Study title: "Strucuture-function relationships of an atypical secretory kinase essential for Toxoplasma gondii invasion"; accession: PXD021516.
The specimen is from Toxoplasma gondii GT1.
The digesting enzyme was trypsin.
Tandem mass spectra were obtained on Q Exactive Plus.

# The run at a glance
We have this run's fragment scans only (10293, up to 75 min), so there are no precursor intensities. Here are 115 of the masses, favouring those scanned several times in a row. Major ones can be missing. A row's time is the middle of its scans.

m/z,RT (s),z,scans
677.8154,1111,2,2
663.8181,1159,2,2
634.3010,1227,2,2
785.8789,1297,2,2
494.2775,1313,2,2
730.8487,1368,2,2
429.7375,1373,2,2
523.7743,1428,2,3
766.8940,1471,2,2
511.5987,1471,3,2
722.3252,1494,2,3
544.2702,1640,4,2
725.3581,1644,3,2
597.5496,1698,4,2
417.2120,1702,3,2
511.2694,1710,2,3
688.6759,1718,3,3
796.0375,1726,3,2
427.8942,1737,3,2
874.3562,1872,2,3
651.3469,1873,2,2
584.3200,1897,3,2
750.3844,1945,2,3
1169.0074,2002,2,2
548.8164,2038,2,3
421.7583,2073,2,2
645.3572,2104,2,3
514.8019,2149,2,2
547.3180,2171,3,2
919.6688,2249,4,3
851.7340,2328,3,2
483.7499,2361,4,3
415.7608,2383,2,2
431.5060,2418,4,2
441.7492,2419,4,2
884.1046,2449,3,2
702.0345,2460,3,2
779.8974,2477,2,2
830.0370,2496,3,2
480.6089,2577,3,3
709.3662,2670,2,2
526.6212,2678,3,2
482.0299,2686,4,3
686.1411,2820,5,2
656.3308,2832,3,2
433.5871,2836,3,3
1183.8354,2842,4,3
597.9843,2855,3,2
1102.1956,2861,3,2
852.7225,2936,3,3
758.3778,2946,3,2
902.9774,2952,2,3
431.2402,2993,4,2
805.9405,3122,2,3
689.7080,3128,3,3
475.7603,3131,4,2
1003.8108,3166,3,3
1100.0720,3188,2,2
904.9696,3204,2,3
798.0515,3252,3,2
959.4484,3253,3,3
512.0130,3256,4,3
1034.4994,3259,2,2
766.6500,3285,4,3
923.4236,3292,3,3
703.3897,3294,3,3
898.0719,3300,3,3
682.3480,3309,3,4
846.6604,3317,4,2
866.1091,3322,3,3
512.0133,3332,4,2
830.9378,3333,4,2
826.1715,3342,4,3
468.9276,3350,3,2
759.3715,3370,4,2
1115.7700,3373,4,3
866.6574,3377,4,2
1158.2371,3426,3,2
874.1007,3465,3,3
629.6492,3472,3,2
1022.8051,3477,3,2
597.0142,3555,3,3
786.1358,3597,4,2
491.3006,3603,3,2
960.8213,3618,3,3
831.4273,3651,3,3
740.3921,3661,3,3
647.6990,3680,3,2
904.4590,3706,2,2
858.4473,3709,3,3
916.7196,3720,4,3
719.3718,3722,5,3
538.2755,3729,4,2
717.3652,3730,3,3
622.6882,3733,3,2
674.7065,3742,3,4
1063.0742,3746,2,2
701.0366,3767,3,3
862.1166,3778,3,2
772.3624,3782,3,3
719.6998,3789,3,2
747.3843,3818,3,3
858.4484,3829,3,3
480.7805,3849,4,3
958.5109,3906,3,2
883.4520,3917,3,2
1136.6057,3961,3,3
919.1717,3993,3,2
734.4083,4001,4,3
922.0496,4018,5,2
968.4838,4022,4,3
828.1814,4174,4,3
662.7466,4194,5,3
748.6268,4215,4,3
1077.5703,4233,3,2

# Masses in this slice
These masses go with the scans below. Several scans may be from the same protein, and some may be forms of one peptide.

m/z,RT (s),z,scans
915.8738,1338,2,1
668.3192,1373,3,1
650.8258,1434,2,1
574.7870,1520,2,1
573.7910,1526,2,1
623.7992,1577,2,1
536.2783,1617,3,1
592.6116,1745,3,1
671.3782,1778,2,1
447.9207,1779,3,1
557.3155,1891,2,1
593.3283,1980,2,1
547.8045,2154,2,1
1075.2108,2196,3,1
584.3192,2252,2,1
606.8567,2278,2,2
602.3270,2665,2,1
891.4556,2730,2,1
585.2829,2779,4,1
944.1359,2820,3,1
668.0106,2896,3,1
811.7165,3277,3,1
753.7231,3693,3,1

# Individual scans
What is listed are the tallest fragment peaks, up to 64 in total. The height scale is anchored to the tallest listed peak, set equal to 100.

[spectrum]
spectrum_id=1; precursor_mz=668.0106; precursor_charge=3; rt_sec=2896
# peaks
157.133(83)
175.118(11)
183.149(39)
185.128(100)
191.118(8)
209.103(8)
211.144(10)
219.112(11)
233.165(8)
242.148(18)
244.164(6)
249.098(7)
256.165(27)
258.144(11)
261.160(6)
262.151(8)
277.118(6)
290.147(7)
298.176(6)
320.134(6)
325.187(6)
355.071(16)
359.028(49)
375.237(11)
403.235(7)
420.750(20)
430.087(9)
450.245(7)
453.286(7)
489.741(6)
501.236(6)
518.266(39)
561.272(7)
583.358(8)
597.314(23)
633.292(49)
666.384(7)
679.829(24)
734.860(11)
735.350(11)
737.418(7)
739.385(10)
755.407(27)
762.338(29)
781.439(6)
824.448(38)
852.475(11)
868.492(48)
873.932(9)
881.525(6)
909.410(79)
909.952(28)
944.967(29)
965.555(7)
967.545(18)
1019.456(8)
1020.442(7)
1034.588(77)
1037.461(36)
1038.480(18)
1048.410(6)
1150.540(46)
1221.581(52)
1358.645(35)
Marked peaks: 175.12 y1 +R, 262.15 y2 +S, 518.27 y4 +QQ, 633.29 y5 +D, 762.34 y6 +E, 909.41 y7 +F, 1037.46 y8 +Q, 1150.54 y9 +L, 1221.58 y10 +A, 1358.65 y11 +H, 679.83 y11++, 873.93 y14++ +FIQ, 944.97 y16++ +AA, 185.13 b2 +IA, 256.17 b3 +A, 403.24 b4 +F, 781.44 b7 +IQH, 852.48 b8 +A, 965.56 b9 +L, 501.24 y4-NH3, 1019.46 y8-H2O, 1020.44 y8-NH3, 734.86 y12-H2O++, 735.35 y12-NH3++, 157.13 a2, 375.24 a4, 191.12 int AF-CO, 209.10 int HA, 219.11 int AF, 233.17 int FI-CO, 242.15 int IQ, 261.16 int FI, 277.12 int FE, 290.15 int AAF, 450.25 int IQHA
Putative IDs:
1. IAAFIQHALQFEDQQSR | almost certain

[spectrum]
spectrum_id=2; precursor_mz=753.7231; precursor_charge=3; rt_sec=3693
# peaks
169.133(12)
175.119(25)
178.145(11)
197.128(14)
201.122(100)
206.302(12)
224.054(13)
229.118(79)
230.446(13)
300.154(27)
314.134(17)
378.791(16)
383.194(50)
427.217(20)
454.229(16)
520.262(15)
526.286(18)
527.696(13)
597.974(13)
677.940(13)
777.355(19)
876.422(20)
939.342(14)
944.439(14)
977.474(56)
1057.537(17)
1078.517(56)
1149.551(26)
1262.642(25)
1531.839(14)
Marked peaks: 175.12 y1 +R, 777.36 y6, 876.42 y7 +V, 977.47 y8 +T, 1078.52 y9 +T, 1149.55 y10 +A, 1262.64 y11 +L, 229.12 b2 +DL, 300.15 b3 +A, 383.19 b4-H2O, 454.23 b5-H2O, 201.12 a2, 314.13 int PTD, 427.22 int PTDL, 526.29 int PTDLV
Putative IDs:
1. DLATAPTDLVLATTVENDMLR | highly likely

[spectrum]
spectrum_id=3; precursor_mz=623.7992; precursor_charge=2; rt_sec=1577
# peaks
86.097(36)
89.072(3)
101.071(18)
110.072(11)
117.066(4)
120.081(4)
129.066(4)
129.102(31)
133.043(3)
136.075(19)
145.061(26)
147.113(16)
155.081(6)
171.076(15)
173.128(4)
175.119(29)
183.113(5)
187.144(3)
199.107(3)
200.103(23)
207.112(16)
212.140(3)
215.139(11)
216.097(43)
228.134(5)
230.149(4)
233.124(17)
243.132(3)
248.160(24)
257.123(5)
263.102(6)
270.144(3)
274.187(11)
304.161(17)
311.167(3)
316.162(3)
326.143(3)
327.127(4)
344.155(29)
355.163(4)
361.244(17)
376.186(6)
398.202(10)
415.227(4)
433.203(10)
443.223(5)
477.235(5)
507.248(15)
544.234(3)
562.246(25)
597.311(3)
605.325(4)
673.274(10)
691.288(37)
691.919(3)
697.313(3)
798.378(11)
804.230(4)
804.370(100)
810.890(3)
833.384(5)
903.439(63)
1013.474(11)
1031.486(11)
Marked peaks: 175.12 y1 +R, 304.16 y2 +E, 433.20 y3 +E, 562.25 y4 +E, 691.29 y5 +E, 804.37 y6 +L, 903.44 y7 +V, 145.06 b2 +SG, 216.10 b3 +A, 344.16 b4 +Q, 443.22 b5 +V, 544.23 y4-H2O, 673.27 y5-H2O, 507.25 y8-H2O++, 326.14 b4-H2O, 327.13 b4-NH3, 117.07 a2, 316.16 a4, 415.23 a5, 129.07 int GA, 200.10 int AQ, 215.14 int LE-CO, 228.13 int QV, 243.13 int LE, 257.12 int GAQ, 86.10 imm. L/I, 101.07 imm. Q
Putative IDs:
1. SGAQVLEEEER | almost certain

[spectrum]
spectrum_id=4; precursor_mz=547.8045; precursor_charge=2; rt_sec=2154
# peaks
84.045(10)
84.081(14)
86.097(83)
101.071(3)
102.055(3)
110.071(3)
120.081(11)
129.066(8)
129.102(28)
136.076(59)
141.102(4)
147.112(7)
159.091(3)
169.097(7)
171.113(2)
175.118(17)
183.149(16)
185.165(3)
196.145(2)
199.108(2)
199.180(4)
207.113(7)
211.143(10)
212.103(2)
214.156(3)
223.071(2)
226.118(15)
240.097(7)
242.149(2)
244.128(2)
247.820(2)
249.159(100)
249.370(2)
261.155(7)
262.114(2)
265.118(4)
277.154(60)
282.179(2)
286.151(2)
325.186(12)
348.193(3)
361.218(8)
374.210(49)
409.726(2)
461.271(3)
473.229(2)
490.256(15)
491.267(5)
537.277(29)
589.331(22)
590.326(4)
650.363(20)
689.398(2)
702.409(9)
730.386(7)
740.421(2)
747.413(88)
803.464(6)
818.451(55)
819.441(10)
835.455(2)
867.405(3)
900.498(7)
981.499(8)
Marked peaks: 175.12 y1 +R, 374.21 y3 +AQ, 537.28 y4 +Y, 650.36 y5 +L, 747.41 y6 +P, 818.45 y7 +A, 409.73 y7++, 981.50 y8 +Y, 491.27 y8++, 277.15 b2 +LY, 348.19 b3 +A, 286.15 y2-NH3, 730.39 y6-NH3, 249.16 a2, 141.10 int AP-CO, 169.10 int AP, 183.15 int PL-CO, 211.14 int PL, 282.18 int APL, 84.05 imm. Q-NH3, 86.10 imm. L/I, 101.07 imm. Q, 136.08 imm. Y
Putative IDs:
1. LYAPLYAQR | almost certain
Apparently also in the isolation window: KVPQVSTPTLVEVSR [z=3] - 361.22 y3, 589.33 y5, 702.41 y6, 803.46 y7

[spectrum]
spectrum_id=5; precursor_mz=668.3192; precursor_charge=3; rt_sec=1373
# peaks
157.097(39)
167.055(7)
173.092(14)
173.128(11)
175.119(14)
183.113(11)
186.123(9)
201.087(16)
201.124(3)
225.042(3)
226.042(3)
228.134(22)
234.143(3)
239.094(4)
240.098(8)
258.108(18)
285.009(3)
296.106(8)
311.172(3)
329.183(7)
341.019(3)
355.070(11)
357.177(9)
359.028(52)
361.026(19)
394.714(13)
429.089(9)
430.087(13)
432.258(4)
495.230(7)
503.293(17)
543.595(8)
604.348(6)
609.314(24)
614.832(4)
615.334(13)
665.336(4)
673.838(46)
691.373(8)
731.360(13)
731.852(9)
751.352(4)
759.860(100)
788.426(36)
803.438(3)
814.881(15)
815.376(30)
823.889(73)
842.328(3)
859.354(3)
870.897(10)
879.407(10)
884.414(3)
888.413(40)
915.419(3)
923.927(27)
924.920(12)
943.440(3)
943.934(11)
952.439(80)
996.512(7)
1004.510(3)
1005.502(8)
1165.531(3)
Marked peaks: 175.12 y1 +R, 432.26 y4 +SGL, 503.29 y5 +A, 604.35 y6 +T, 691.37 y7 +S, 788.43 y8 +P, 394.71 y8++, 1004.51 y10 +SE, 609.31 y12++ +GR, 673.84 y13++ +E, 759.86 y15++ +GD, 823.89 y16++ +Q, 888.41 y17++ +E, 923.93 y18++ +A, 952.44 y19++ +G, 157.10 b2 +VG, 228.13 b3 +A, 357.18 b4 +E, 751.35 y15-NH3++, 814.88 y16-H2O++, 815.38 y16-NH3++, 879.41 y17-H2O++, 915.42 y18-NH3++, 943.44 y19-H2O++, 943.93 y19-NH3++, 329.18 a4, 173.09 int TA, 201.09 int AE, 240.10 int EQ-H2O, 258.11 int EQ
Putative IDs:
1. VGAEQGDEGRSEPSTASGLR | almost certain

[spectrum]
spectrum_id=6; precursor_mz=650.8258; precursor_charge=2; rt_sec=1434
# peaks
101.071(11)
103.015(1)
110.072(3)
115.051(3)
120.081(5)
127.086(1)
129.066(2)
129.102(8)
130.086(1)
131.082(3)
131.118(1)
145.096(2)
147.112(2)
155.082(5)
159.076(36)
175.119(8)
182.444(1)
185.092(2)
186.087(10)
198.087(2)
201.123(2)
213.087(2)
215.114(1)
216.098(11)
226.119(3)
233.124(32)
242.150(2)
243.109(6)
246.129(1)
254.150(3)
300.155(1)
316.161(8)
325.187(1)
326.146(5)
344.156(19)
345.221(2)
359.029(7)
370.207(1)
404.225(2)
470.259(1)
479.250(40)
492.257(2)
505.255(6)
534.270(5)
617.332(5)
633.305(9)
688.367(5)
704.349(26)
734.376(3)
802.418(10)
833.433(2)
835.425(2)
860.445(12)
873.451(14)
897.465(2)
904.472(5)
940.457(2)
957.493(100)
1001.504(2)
Marked peaks: 175.12 y1 +R, 345.22 y3 +GL, 505.26 y4 +C[Carbamidomethyl], 704.35 y6 +AQ, 860.45 y8 +GV, 957.49 y9 +P, 479.25 y9++, 159.08 b2 +TG, 216.10 b3 +G, 344.16 b4 +Q, 198.09 b3-H2O, 326.15 b4-H2O, 131.08 a2, 316.16 a4, 115.05 int GG, 127.09 int PG-CO, 155.08 int PG, 186.09 int GQ, 226.12 int QP, 243.11 int GGQ, 254.15 int PGV, 325.19 int PGVA, 101.07 imm. Q
Putative IDs:
1. TGGQPGVAQC[Carbamidomethyl]GLR | almost certain

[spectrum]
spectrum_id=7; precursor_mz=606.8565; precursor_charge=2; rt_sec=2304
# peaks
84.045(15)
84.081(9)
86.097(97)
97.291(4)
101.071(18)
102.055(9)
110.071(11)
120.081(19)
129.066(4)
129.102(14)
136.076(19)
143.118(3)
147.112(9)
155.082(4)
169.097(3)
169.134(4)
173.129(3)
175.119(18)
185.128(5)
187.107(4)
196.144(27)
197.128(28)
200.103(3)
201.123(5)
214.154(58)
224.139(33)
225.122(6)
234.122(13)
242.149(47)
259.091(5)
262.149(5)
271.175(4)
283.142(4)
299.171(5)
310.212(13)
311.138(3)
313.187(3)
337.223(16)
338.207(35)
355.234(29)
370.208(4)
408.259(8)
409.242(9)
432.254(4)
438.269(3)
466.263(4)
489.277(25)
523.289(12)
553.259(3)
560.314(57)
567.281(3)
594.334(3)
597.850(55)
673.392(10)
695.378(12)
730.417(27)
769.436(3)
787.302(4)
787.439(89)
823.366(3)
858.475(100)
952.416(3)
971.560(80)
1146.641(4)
Marked peaks: 175.12 y1 +R, 730.42 y6, 858.48 y7 +Q, 971.56 y8 +L, 242.15 b2 +QI, 355.23 b3 +L, 224.14 b2-H2O, 225.12 b2-NH3, 337.22 b3-H2O, 338.21 b3-NH3, 466.26 b4-NH3, 101.07 a1, 214.15 a2, 597.85 precursor-H2O++, 200.10 int QA, 313.19 int LQA, 84.05 imm. Q-NH3, 84.08 imm. K-NH3, 86.10 imm. L/I
Putative IDs:
1. QILQKLQADR | highly likely

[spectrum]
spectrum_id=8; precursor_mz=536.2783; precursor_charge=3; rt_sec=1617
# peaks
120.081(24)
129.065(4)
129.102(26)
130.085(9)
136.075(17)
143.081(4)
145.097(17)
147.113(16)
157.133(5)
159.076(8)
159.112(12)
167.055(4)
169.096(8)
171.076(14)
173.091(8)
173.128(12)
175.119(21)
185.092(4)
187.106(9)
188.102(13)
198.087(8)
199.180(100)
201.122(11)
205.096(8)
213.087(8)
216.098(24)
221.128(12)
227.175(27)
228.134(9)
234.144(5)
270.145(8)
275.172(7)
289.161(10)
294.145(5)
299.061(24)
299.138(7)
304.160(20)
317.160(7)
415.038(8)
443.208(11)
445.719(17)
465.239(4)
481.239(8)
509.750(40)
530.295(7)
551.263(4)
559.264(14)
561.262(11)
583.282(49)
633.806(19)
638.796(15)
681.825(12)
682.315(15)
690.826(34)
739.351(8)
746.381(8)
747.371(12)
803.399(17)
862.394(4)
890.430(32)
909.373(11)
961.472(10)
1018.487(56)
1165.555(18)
Marked peaks: 175.12 y1 +R, 304.16 y2 +E, 561.26 y4 +QE, 746.38 y6 +GK, 803.40 y7 +G, 890.43 y8 +S, 445.72 y8++, 961.47 y9 +A, 481.24 y9++, 1018.49 y10 +G, 509.75 y10++, 1165.56 y11 +F, 583.28 y11++, 633.81 y12++ +T, 690.83 y13++ +N, 747.37 y14++ +L, 227.18 b2 +LL, 681.83 y13-H2O++, 682.32 y13-NH3++, 199.18 a2, 129.07 int GA, 159.08 int AS, 188.10 int NT-CO, 198.09 int NT-H2O, 205.10 int FG, 216.10 int NT, 228.13 int LN, 120.08 imm. F
Putative IDs:
1. LLNTFGASGGKQEER | almost certain

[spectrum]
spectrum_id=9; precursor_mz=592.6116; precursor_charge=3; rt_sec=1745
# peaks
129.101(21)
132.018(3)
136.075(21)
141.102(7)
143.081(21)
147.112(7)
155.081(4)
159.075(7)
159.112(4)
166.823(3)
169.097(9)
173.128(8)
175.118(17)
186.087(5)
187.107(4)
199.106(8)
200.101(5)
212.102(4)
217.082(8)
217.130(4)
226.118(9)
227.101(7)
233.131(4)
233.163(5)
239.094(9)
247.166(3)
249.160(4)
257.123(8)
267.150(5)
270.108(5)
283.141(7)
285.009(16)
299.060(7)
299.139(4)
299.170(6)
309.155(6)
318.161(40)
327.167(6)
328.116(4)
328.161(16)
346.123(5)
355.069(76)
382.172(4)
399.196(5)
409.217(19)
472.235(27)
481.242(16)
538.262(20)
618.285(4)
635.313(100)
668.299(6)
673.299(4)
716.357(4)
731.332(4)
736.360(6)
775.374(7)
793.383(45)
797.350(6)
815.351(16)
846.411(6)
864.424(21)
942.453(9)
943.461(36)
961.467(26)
Marked peaks: 175.12 y1 +R, 409.22 y3 +SF, 538.26 y4 +E, 635.31 y5 +P, 318.16 y5++, 736.36 y6 +T, 793.38 y7 +G, 864.42 y8 +A, 961.47 y9 +P, 481.24 y9++, 143.08 b2 +AA, 200.10 b3 +G, 328.16 b4 +Q, 399.20 b5 +A, 815.35 b9, 618.29 y5-NH3, 309.16 y5-H2O++, 775.37 y7-H2O, 846.41 y8-H2O, 943.46 y9-H2O, 472.24 y9-H2O++, 382.17 b5-NH3, 668.30 b8-H2O, 797.35 b9-H2O, 141.10 int PA-CO, 159.08 int AS, 169.10 int PA, 186.09 int GQ, 199.11 int TP, 217.08 int SE, 226.12 int PAG, 227.10 int EP, 257.12 int AGQ, 327.17 int PAGT, 346.12 int SEE
Putative IDs:
1. AAGQAASEEPAGTPESFR | almost certain

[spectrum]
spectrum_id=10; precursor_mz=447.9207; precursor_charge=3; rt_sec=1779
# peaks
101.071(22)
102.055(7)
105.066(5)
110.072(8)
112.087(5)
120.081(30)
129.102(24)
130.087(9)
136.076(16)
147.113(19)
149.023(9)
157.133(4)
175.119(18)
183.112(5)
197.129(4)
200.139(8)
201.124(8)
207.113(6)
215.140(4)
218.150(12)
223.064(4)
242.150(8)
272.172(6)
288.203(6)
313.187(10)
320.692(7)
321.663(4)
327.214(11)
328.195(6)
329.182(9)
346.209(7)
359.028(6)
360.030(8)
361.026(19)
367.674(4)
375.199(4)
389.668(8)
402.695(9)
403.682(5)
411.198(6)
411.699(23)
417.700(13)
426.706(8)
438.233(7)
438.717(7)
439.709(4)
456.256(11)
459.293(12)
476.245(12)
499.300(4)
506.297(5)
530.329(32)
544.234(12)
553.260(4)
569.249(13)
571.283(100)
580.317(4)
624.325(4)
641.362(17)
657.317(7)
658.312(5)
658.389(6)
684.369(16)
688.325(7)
Marked peaks: 147.11 y1 +K, 218.15 y2 +A, 346.21 y3 +Q, 459.29 y4 +L, 530.33 y5 +A, 658.39 y6 +Q, 327.21 b3 +RAV, 456.26 b4 +E, 571.28 b5 +D, 684.37 b6 +L, 129.10 y1-H2O, 130.09 y1-NH3, 200.14 y2-H2O, 201.12 y2-NH3, 329.18 y3-NH3, 641.36 y6-NH3, 313.19 int LQA, 101.07 imm. Q, 102.06 imm. E, 112.09 imm. R-NH3
Putative IDs:
1. RAVEDLQALQAK | almost certain

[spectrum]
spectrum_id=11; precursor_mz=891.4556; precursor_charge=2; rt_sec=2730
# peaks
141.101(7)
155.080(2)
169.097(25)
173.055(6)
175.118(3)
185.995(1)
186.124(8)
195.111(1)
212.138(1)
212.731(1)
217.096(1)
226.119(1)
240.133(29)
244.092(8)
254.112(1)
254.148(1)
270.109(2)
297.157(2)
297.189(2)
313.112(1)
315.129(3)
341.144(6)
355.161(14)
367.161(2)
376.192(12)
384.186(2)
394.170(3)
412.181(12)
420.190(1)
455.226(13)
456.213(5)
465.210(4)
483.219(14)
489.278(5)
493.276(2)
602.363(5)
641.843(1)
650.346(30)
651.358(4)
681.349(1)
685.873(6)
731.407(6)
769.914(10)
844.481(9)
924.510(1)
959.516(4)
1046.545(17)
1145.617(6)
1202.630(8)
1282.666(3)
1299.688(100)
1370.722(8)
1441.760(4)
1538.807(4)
Marked peaks: 175.12 y1 +R, 376.19 y3 +SN, 489.28 y4 +I, 602.36 y5 +L, 731.41 y6 +E, 844.48 y7 +I, 959.52 y8 +D, 1046.55 y9 +S, 1145.62 y10 +V, 1202.63 y11 +G, 1299.69 y12 +P, 650.35 y12++, 1370.72 y13 +A, 685.87 y13++, 1441.76 y14 +A, 1538.81 y15 +P, 769.91 y15++, 173.06 b2 +DG, 244.09 b3 +A, 341.14 b4 +P, 412.18 b5 +A, 483.22 b6 +A, 1282.67 y12-NH3, 394.17 b5-H2O, 465.21 b6-H2O, 384.19 a5, 455.23 a6, 141.10 int AP-CO, 155.08 int PG, 169.10 int AP, 226.12 int GAP, 240.13 int APA, 254.15 int PGV, 297.16 int GAPA, 493.28 int PAAPGV
Putative IDs:
1. DGAPAAPGVSDIELISNR | almost certain

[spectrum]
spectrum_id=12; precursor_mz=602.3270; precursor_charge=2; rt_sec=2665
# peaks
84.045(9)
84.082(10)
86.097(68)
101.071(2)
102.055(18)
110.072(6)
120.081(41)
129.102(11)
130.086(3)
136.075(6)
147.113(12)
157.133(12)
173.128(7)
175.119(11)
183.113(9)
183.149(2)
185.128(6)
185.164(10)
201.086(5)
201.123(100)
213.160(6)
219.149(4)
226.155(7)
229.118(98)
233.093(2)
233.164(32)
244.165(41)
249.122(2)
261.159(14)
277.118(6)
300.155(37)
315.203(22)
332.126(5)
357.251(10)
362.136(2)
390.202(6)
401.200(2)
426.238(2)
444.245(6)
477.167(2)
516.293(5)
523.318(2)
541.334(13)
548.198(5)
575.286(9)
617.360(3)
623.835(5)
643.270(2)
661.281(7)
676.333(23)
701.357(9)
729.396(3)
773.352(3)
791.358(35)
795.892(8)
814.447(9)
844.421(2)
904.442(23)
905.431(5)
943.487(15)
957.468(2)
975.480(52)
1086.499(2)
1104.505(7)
Marked peaks: 147.11 y1 +K, 357.25 y3 +PL, 541.33 y5 +PS, 701.36 y6 +C[Carbamidomethyl], 814.45 y7 +L, 943.49 y8 +E, 261.16 b2 +LF, 390.20 b3 +E, 129.10 y1-H2O, 130.09 y1-NH3, 523.32 y5-H2O, 233.16 a2, 84.05 imm. E-H2O, 84.08 imm. K-NH3, 86.10 imm. L/I, 102.06 imm. E, 120.08 imm. F
Putative IDs:
1. LFELC[Carbamidomethyl]PSPLK | highly likely
2. LFELC[Carbamidomethyl]PSLPK | less likely

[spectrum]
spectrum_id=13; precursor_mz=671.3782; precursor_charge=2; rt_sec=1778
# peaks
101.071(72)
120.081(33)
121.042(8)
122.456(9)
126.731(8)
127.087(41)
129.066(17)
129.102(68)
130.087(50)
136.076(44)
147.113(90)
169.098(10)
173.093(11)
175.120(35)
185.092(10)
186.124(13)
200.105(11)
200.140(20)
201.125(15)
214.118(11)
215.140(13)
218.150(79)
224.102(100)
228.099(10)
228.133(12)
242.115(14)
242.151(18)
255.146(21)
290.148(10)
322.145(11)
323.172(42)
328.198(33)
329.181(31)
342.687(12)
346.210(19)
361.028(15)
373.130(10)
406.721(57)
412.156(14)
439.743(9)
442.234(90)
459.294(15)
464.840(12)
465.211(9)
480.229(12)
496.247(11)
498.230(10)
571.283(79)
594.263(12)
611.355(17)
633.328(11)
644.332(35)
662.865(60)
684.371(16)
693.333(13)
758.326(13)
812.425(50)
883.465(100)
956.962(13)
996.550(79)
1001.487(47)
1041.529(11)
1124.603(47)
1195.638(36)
The same neutral mass as scan 10, at another charge and at about the same time. The peaks in common include that scan's b5, b6, y1, y2, y3 and y4.
Marked peaks: 147.11 y1 +K, 218.15 y2 +A, 346.21 y3 +Q, 459.29 y4 +L, 571.28 b5, 684.37 b6 +L, 342.69 b6++, 812.43 b7 +Q, 406.72 b7++, 883.47 b8 +A, 442.23 b8++, 996.55 b9 +L, 1124.60 b10 +Q, 1195.64 b11 +A, 129.10 y1-H2O, 130.09 y1-NH3, 200.14 y2-H2O, 201.13 y2-NH3, 328.20 y3-H2O, 329.18 y3-NH3, 662.87 precursor-NH3++, 200.11 int QA, 242.15 int LQ, 101.07 imm. Q
Putative IDs:
1. RAVEDLQALQAK | almost certain

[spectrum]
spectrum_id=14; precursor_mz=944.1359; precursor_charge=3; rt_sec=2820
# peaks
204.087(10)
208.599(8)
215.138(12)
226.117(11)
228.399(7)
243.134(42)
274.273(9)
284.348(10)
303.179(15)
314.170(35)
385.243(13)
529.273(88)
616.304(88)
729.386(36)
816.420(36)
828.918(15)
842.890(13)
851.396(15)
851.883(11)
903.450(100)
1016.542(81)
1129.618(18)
Marked peaks: 303.18 y2 +QR, 529.27 y4 +PE, 616.30 y5 +S, 729.39 y6 +L, 816.42 y7 +S, 903.45 y8 +S, 1016.54 y9 +L, 1129.62 y10 +I, 243.13 b2 +LE, 314.17 b3 +A, 851.40 b15++, 215.14 a2, 385.24 int AVTI
Putative IDs:
1. LEAVTIDNKSEEENEILSSLSPEQR | highly likely

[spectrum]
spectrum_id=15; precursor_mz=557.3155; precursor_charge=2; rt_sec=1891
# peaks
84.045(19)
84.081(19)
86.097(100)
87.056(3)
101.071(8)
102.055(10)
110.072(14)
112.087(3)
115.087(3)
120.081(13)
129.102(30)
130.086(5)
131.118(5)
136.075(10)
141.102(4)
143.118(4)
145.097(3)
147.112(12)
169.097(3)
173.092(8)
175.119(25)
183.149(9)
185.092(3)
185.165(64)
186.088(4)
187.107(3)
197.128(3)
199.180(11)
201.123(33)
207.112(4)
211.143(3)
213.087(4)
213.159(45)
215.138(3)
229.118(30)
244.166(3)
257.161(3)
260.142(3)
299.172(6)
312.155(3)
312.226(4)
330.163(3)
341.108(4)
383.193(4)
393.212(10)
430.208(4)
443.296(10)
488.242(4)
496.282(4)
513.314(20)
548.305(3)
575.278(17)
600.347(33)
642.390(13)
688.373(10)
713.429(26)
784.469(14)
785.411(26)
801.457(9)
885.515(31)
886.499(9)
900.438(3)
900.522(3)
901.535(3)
Marked peaks: 175.12 y1 +R, 513.31 y4 +PQL, 600.35 y5 +S, 713.43 y6 +L, 784.47 y7 +A, 885.52 y8 +T, 229.12 b2 +VE, 330.16 b3 +T, 312.16 b3-H2O, 383.19 b4-H2O, 201.12 a2, 548.31 precursor-H2O++, 145.10 int TA-CO, 173.09 int TA, 185.09 int SP, 84.05 imm. E-H2O, 86.10 imm. L/I, 101.07 imm. Q, 102.06 imm. E, 112.09 imm. R-NH3
Putative IDs:
1. VETALSPQLR | almost certain

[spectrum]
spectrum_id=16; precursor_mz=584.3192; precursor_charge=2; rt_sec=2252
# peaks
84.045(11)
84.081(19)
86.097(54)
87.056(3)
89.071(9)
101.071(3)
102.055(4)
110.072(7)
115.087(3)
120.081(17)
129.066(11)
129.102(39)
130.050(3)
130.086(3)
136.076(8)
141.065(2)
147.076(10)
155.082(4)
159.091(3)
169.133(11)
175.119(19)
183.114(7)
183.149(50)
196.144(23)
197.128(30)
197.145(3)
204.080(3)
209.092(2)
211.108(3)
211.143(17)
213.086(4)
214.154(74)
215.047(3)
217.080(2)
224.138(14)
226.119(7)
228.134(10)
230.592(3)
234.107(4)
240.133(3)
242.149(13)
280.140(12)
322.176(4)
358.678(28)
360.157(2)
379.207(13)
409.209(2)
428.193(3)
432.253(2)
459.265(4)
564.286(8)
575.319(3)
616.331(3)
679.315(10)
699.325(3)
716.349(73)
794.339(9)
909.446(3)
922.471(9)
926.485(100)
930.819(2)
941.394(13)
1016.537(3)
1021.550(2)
Marked peaks: 175.12 y1 +R, 459.27 y4 +GLN, 716.35 y6 +PC[Carbamidomethyl], 358.68 y6++, 926.49 y8 +PI, 242.15 b2 +QI, 699.33 y6-NH3, 224.14 b2-H2O, 322.18 b3-NH3, 101.07 a1, 214.15 a2, 183.15 int IP-CO, 211.14 int IP, 428.19 int IPC[Carbamidomethyl]G, 84.05 imm. Q-NH3, 86.10 imm. L/I, 87.06 imm. N
Putative IDs:
1. QIPIPC[Carbamidomethyl]GLNR | highly likely
Apparently also in the isolation window: LNFDDNAGFR [z=2] - 228.13 b2, 379.21 y3, 564.29 y5, 679.32 y6, 794.34 y7

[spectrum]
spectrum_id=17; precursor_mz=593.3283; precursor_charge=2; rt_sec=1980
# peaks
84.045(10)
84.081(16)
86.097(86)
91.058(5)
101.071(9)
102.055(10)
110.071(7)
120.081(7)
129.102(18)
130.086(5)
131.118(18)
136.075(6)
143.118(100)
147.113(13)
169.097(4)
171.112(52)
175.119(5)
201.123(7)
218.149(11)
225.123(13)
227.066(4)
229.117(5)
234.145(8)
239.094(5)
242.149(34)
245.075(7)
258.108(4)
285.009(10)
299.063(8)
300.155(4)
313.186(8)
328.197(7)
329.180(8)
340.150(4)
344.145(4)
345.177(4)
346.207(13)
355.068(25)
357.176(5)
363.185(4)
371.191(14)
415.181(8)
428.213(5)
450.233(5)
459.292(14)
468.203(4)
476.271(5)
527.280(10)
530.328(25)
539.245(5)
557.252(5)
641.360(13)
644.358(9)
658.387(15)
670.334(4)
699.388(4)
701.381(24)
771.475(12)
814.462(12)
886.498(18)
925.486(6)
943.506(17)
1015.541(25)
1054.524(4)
Relative to scan 10, the neutral mass is about 156.10 Da lighter. The peaks in common include that scan's y1, y2, y3, y4, y5 and y6. Moved by the same mass: that scan's b3 to 171.11 (b2 here), b4 to 300.16 (b3 here), b5 to 415.18 (b4 here).
Marked peaks: 147.11 y1 +K, 218.15 y2 +A, 346.21 y3 +Q, 459.29 y4 +L, 530.33 y5 +A, 658.39 y6 +Q, 771.48 y7 +L, 886.50 y8 +D, 1015.54 y9 +E, 171.11 b2 +AV, 300.16 b3 +E, 415.18 b4 +D, 129.10 y1-H2O, 130.09 y1-NH3, 201.12 y2-NH3, 328.20 y3-H2O, 329.18 y3-NH3, 641.36 y6-NH3, 143.12 a2, 227.07 int ED-H2O, 229.12 int VE, 242.15 int LQ, 245.08 int ED, 313.19 int LQA, 344.15 int VED, 357.18 int DLQ, 428.21 int DLQA, 84.05 imm. E-H2O, 84.08 imm. K-NH3, 86.10 imm. L/I, 101.07 imm. Q, 102.06 imm. E
Putative IDs:
1. AVEDLQALQAK | almost certain

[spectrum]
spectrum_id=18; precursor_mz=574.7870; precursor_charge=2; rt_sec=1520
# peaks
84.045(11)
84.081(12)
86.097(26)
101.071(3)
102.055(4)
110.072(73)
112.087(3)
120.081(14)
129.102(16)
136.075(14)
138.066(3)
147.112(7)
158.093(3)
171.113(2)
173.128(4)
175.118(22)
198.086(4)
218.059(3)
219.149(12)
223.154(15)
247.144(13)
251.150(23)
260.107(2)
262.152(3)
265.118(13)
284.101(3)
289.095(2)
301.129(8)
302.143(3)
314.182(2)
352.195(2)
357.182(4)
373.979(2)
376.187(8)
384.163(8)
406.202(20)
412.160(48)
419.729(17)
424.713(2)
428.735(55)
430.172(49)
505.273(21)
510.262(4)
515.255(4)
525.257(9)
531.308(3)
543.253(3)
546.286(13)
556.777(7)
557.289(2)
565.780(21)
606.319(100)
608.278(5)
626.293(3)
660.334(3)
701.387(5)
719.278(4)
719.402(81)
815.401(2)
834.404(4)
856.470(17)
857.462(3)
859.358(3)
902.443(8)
Marked peaks: 175.12 y1 +R, 406.20 y4 +SSG, 505.27 y5 +V, 606.32 y6 +T, 719.40 y7 +L, 856.47 y8 +H, 428.74 y8++, 510.26 y9++ +Y, 430.17 b3 +EYH, 543.25 b4 +L, 158.09 y1-NH3, 302.14 y3-NH3, 701.39 y7-H2O, 419.73 y8-H2O++, 412.16 b3-H2O, 626.29 b5-H2O, 102.06 a1, 265.12 a2, 565.78 precursor-H2O++, 223.15 int HL-CO, 251.15 int HL, 301.13 int YH, 352.20 int HLT, 84.05 imm. E-H2O, 86.10 imm. L/I, 110.07 imm. H, 112.09 imm. R-NH3, 136.08 imm. Y
Putative IDs:
1. EYHLTVSSGR | almost certain

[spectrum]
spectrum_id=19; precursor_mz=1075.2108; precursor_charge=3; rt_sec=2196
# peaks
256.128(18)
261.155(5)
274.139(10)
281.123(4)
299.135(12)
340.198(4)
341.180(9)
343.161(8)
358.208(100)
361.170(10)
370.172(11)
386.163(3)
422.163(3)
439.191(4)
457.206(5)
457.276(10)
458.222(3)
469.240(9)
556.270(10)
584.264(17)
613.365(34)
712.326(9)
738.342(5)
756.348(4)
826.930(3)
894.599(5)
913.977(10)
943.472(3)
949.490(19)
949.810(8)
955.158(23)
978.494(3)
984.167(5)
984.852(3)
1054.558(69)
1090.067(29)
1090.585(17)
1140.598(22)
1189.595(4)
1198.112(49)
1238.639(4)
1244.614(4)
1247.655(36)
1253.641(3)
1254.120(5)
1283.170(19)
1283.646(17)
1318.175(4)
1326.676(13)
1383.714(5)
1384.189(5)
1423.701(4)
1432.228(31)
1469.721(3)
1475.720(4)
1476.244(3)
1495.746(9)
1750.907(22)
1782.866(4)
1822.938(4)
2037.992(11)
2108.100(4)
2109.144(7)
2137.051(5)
Marked peaks: 261.16 y2 +NK, 358.21 y3 +P, 457.28 y4 +V, 613.37 y6 +GV, 913.98 y19++, 949.49 y20++ +A, 2108.10 y22 +PL, 1054.56 y22++, 1090.07 y23++ +A, 1140.60 y24++ +T, 1198.11 y25++ +D, 1247.66 y26++ +V, 1283.17 y27++ +A, 1383.71 y29++ +NS, 1432.23 y30++ +P, 984.17 y31+++ +S, 274.14 b3 +SSV, 361.17 b4 +S, 458.22 b5 +P, 1384.19 b30++, 340.20 y3-H2O, 341.18 y3-NH3, 1189.60 y25-NH3++, 1238.64 y26-H2O++, 1318.18 y28-NH3++, 1423.70 y30-NH3++, 256.13 b3-H2O, 343.16 b4-H2O, 712.33 b8-H2O, 281.12 int SPN-H2O, 299.14 int SPN, 370.17 int PNSA, 386.16 int SPNS, 469.24 int PNSAV, 584.26 int PNSAVD
Putative IDs:
1. SSVSPNSAVDTAPLAGSSQGSRPATAVDGVVPNK | highly likely

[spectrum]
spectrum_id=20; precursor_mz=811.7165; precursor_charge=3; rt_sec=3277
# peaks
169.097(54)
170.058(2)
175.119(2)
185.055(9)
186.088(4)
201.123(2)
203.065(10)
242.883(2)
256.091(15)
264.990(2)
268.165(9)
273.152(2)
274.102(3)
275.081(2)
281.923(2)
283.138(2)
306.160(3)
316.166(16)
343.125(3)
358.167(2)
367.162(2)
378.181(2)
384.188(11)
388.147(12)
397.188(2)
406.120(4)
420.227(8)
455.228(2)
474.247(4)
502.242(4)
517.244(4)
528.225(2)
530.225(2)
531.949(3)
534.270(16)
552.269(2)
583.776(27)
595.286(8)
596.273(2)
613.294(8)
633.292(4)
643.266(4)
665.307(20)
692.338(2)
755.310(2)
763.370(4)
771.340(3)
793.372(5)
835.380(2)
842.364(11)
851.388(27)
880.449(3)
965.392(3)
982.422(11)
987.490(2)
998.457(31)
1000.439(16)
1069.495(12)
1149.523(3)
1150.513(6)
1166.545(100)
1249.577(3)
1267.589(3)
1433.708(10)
Marked peaks: 420.23 y3 +C[Carbamidomethyl]LK, 534.27 y4 +N, 665.31 y5 +M, 851.39 y6 +W, 998.46 y7 +F, 1069.50 y8 +A, 1166.55 y9 +P, 583.78 y9++, 1433.71 y12 +PAV, 203.07 b2 +DS, 274.10 b3 +A, 388.15 b4 +N, 643.27 b7 +PSA, 842.36 b9 +QA, 1000.44 b11 +GT, 1267.59 b14 +PAV, 517.24 y4-NH3, 1149.52 y9-NH3, 185.06 b2-H2O, 256.09 b3-H2O, 982.42 b11-H2O, 1150.51 b13-H2O, 1249.58 b14-H2O, 169.10 int PA, 186.09 int AN, 268.17 int PAV, 275.08 int NC[Carbamidomethyl], 283.14 int ANP, 316.17 int PAF, 384.19 int PSAQ, 406.12 int MNC[Carbamidomethyl], 502.24 int PAFW
Putative IDs:
1. DSANPSAQAGTPAVPAFWMNC[Carbamidomethyl]LK | almost certain

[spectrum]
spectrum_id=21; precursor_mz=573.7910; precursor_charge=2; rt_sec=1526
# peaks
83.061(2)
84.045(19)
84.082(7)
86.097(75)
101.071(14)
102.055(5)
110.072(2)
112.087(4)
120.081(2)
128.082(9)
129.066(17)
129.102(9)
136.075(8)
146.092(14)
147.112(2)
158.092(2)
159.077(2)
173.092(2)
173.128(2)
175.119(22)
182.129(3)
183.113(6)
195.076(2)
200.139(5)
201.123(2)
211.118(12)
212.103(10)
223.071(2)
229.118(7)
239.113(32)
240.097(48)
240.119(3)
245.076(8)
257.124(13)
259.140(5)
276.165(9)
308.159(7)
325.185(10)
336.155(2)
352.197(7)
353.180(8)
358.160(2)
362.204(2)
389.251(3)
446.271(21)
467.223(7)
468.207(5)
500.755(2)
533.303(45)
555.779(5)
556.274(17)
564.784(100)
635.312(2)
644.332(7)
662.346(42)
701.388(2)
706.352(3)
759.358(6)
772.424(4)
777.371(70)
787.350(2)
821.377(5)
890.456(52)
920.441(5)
Marked peaks: 175.12 y1 +R, 276.17 y2 +T, 389.25 y3 +L, 446.27 y4 +G, 533.30 y5 +S, 662.35 y6 +E, 777.37 y7 +D, 890.46 y8 +I, 257.12 b2 +QQ, 158.09 y1-NH3, 259.14 y2-NH3, 644.33 y6-H2O, 759.36 y7-H2O, 500.76 y9-H2O++, 239.11 b2-H2O, 240.10 b2-NH3, 352.20 b3-H2O, 353.18 b3-NH3, 467.22 b4-H2O, 468.21 b4-NH3, 101.07 a1, 564.78 precursor-H2O++, 201.12 int ID-CO, 229.12 int ID, 245.08 int DE, 358.16 int IDE, 84.05 imm. E-H2O, 86.10 imm. L/I, 102.06 imm. E, 112.09 imm. R-NH3
Putative IDs:
1. QQIDESGLTR | almost certain

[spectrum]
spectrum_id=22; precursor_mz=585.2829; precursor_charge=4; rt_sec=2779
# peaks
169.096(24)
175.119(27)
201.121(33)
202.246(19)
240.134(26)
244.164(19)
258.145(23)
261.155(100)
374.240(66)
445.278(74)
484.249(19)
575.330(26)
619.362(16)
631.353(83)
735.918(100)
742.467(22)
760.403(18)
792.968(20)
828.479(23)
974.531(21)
Marked peaks: 261.16 y3 +GGK, 374.24 y4 +I, 445.28 y5 +A, 631.35 y6 +W, 760.40 y7 +E, 258.15 b2 +EK, 240.13 b2-H2O
Putative IDs:
1. EKEDVPLGGHNDTWEWAIGGK | highly likely

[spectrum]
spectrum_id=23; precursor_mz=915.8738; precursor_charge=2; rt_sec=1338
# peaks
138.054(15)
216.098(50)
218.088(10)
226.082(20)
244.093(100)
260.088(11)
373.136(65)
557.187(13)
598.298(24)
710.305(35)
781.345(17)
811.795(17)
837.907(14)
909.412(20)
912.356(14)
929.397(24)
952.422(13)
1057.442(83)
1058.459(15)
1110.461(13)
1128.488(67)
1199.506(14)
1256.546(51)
Marked peaks: 598.30 y5, 929.40 y8 +SDE, 1057.44 y10 +GA, 1128.49 y11 +A, 1256.55 y13 +GA, 244.09 b2 +NE, 373.14 b3 +E, 710.31 y6-NH3, 912.36 y8-NH3, 1110.46 y11-H2O, 226.08 b2-H2O, 557.19 b5-H2O, 216.10 a2, 260.09 int SDG
Putative IDs:
1. NEESDGAAGASDEHLQNS | highly likely

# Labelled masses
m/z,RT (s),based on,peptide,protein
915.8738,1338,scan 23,NEESDGAAGASDEHLQNS,Transmembrane protein (A0A125YZ43)
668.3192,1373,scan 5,VGAEQGDEGRSEPSTASGLR,Phospholipase/carboxylesterase (A0A125YUU0)
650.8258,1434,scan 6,TGGQPGVAQC[Carbamidomethyl]GLR,ER membrane protein complex subunit 1 (S7W350)
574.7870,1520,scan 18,EYHLTVSSGR,Nucleosome assembly protein (Nap) protein (S7UG11)
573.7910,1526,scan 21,QQIDESGLTR,Phospholipase/carboxylesterase (A0A125YUU0)
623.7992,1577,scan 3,SGAQVLEEEER,Phospholipase/carboxylesterase (A0A125YUU0)
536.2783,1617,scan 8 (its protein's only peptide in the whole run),LLNTFGASGGKQEER,"HAD hydrolase, family IIA protein (S7VS14) (rests on one peptide)"
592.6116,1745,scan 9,AAGQAASEEPAGTPESFR,Nucleosome assembly protein (Nap) protein (S7UG11)
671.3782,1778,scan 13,RAVEDLQALQAK,Nucleosome assembly protein (Nap) protein (S7UG11)
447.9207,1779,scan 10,RAVEDLQALQAK,Nucleosome assembly protein (Nap) protein (S7UG11)
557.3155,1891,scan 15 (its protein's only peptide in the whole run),VETALSPQLR,histone acetyltransferase (A0A125YI36) (rests on one peptide)
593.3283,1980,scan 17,AVEDLQALQAK,Nucleosome assembly protein (Nap) protein (S7UG11)
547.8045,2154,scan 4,LYAPLYAQR,Nucleosome assembly protein (Nap) protein (S7UG11)
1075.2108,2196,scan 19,SSVSPNSAVDTAPLAGSSQGSRPATAVDGVVPNK,"Transporter, major facilitator family protein (S7UJG3)"
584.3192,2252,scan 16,QIPIPC[Carbamidomethyl]GLNR,"Transporter, major facilitator family protein (S7UJG3)"
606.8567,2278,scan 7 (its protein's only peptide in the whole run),QILQKLQADR,S1 RNA binding domain-containing protein (S7WA24) (rests on one peptide)
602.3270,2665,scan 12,LFELC[Carbamidomethyl]PSPLK,Phospholipase/carboxylesterase (A0A125YUU0)
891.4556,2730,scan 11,DGAPAAPGVSDIELISNR,Nucleosome assembly protein (Nap) protein (S7UG11)
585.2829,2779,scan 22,EKEDVPLGGHNDTWEWAIGGK,Phospholipase/carboxylesterase (A0A125YUU0)
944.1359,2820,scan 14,LEAVTIDNKSEEENEILSSLSPEQR,Nucleosome assembly protein (Nap) protein (S7UG11)
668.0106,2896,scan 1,IAAFIQHALQFEDQQSR,Phospholipase/carboxylesterase (A0A125YUU0)
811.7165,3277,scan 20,DSANPSAQAGTPAVPAFWMNC[Carbamidomethyl]LK,Nucleosome assembly protein (Nap) protein (S7UG11)
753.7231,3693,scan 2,DLATAPTDLVLATTVENDMLR,ER membrane protein complex subunit 1 (S7W350)

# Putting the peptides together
- Scans 1, 3, 5, 12, 21 and 22: 6 peptides of Phospholipase/carboxylesterase (TGGT1_254690, A0A125YUU0). These scans cover residues 279-309, 315-341, 360-370 and 465-484 of its 497 residues.
- Scans 2 and 6: 2 peptides of ER membrane protein complex subunit 1 (TGGT1_205740, S7W350). These scans cover residues 426-446 and 963-975 of its 1306 residues.
- Scans 4, 9, 10, 11, 13, 14, 17, 18 and 20: 8 peptides of Nucleosome assembly protein (Nap) protein (TGGT1_244110, S7UG11). These scans cover residues 381-435, 457-465, 473-495, 534-551 and 570-579 of its 738 residues.
- Scans 16 and 19: 2 peptides of Transporter, major facilitator family protein (TGGT1_320020, S7UJG3). These scans cover residues 23-56 and 69-78 of its 588 residues.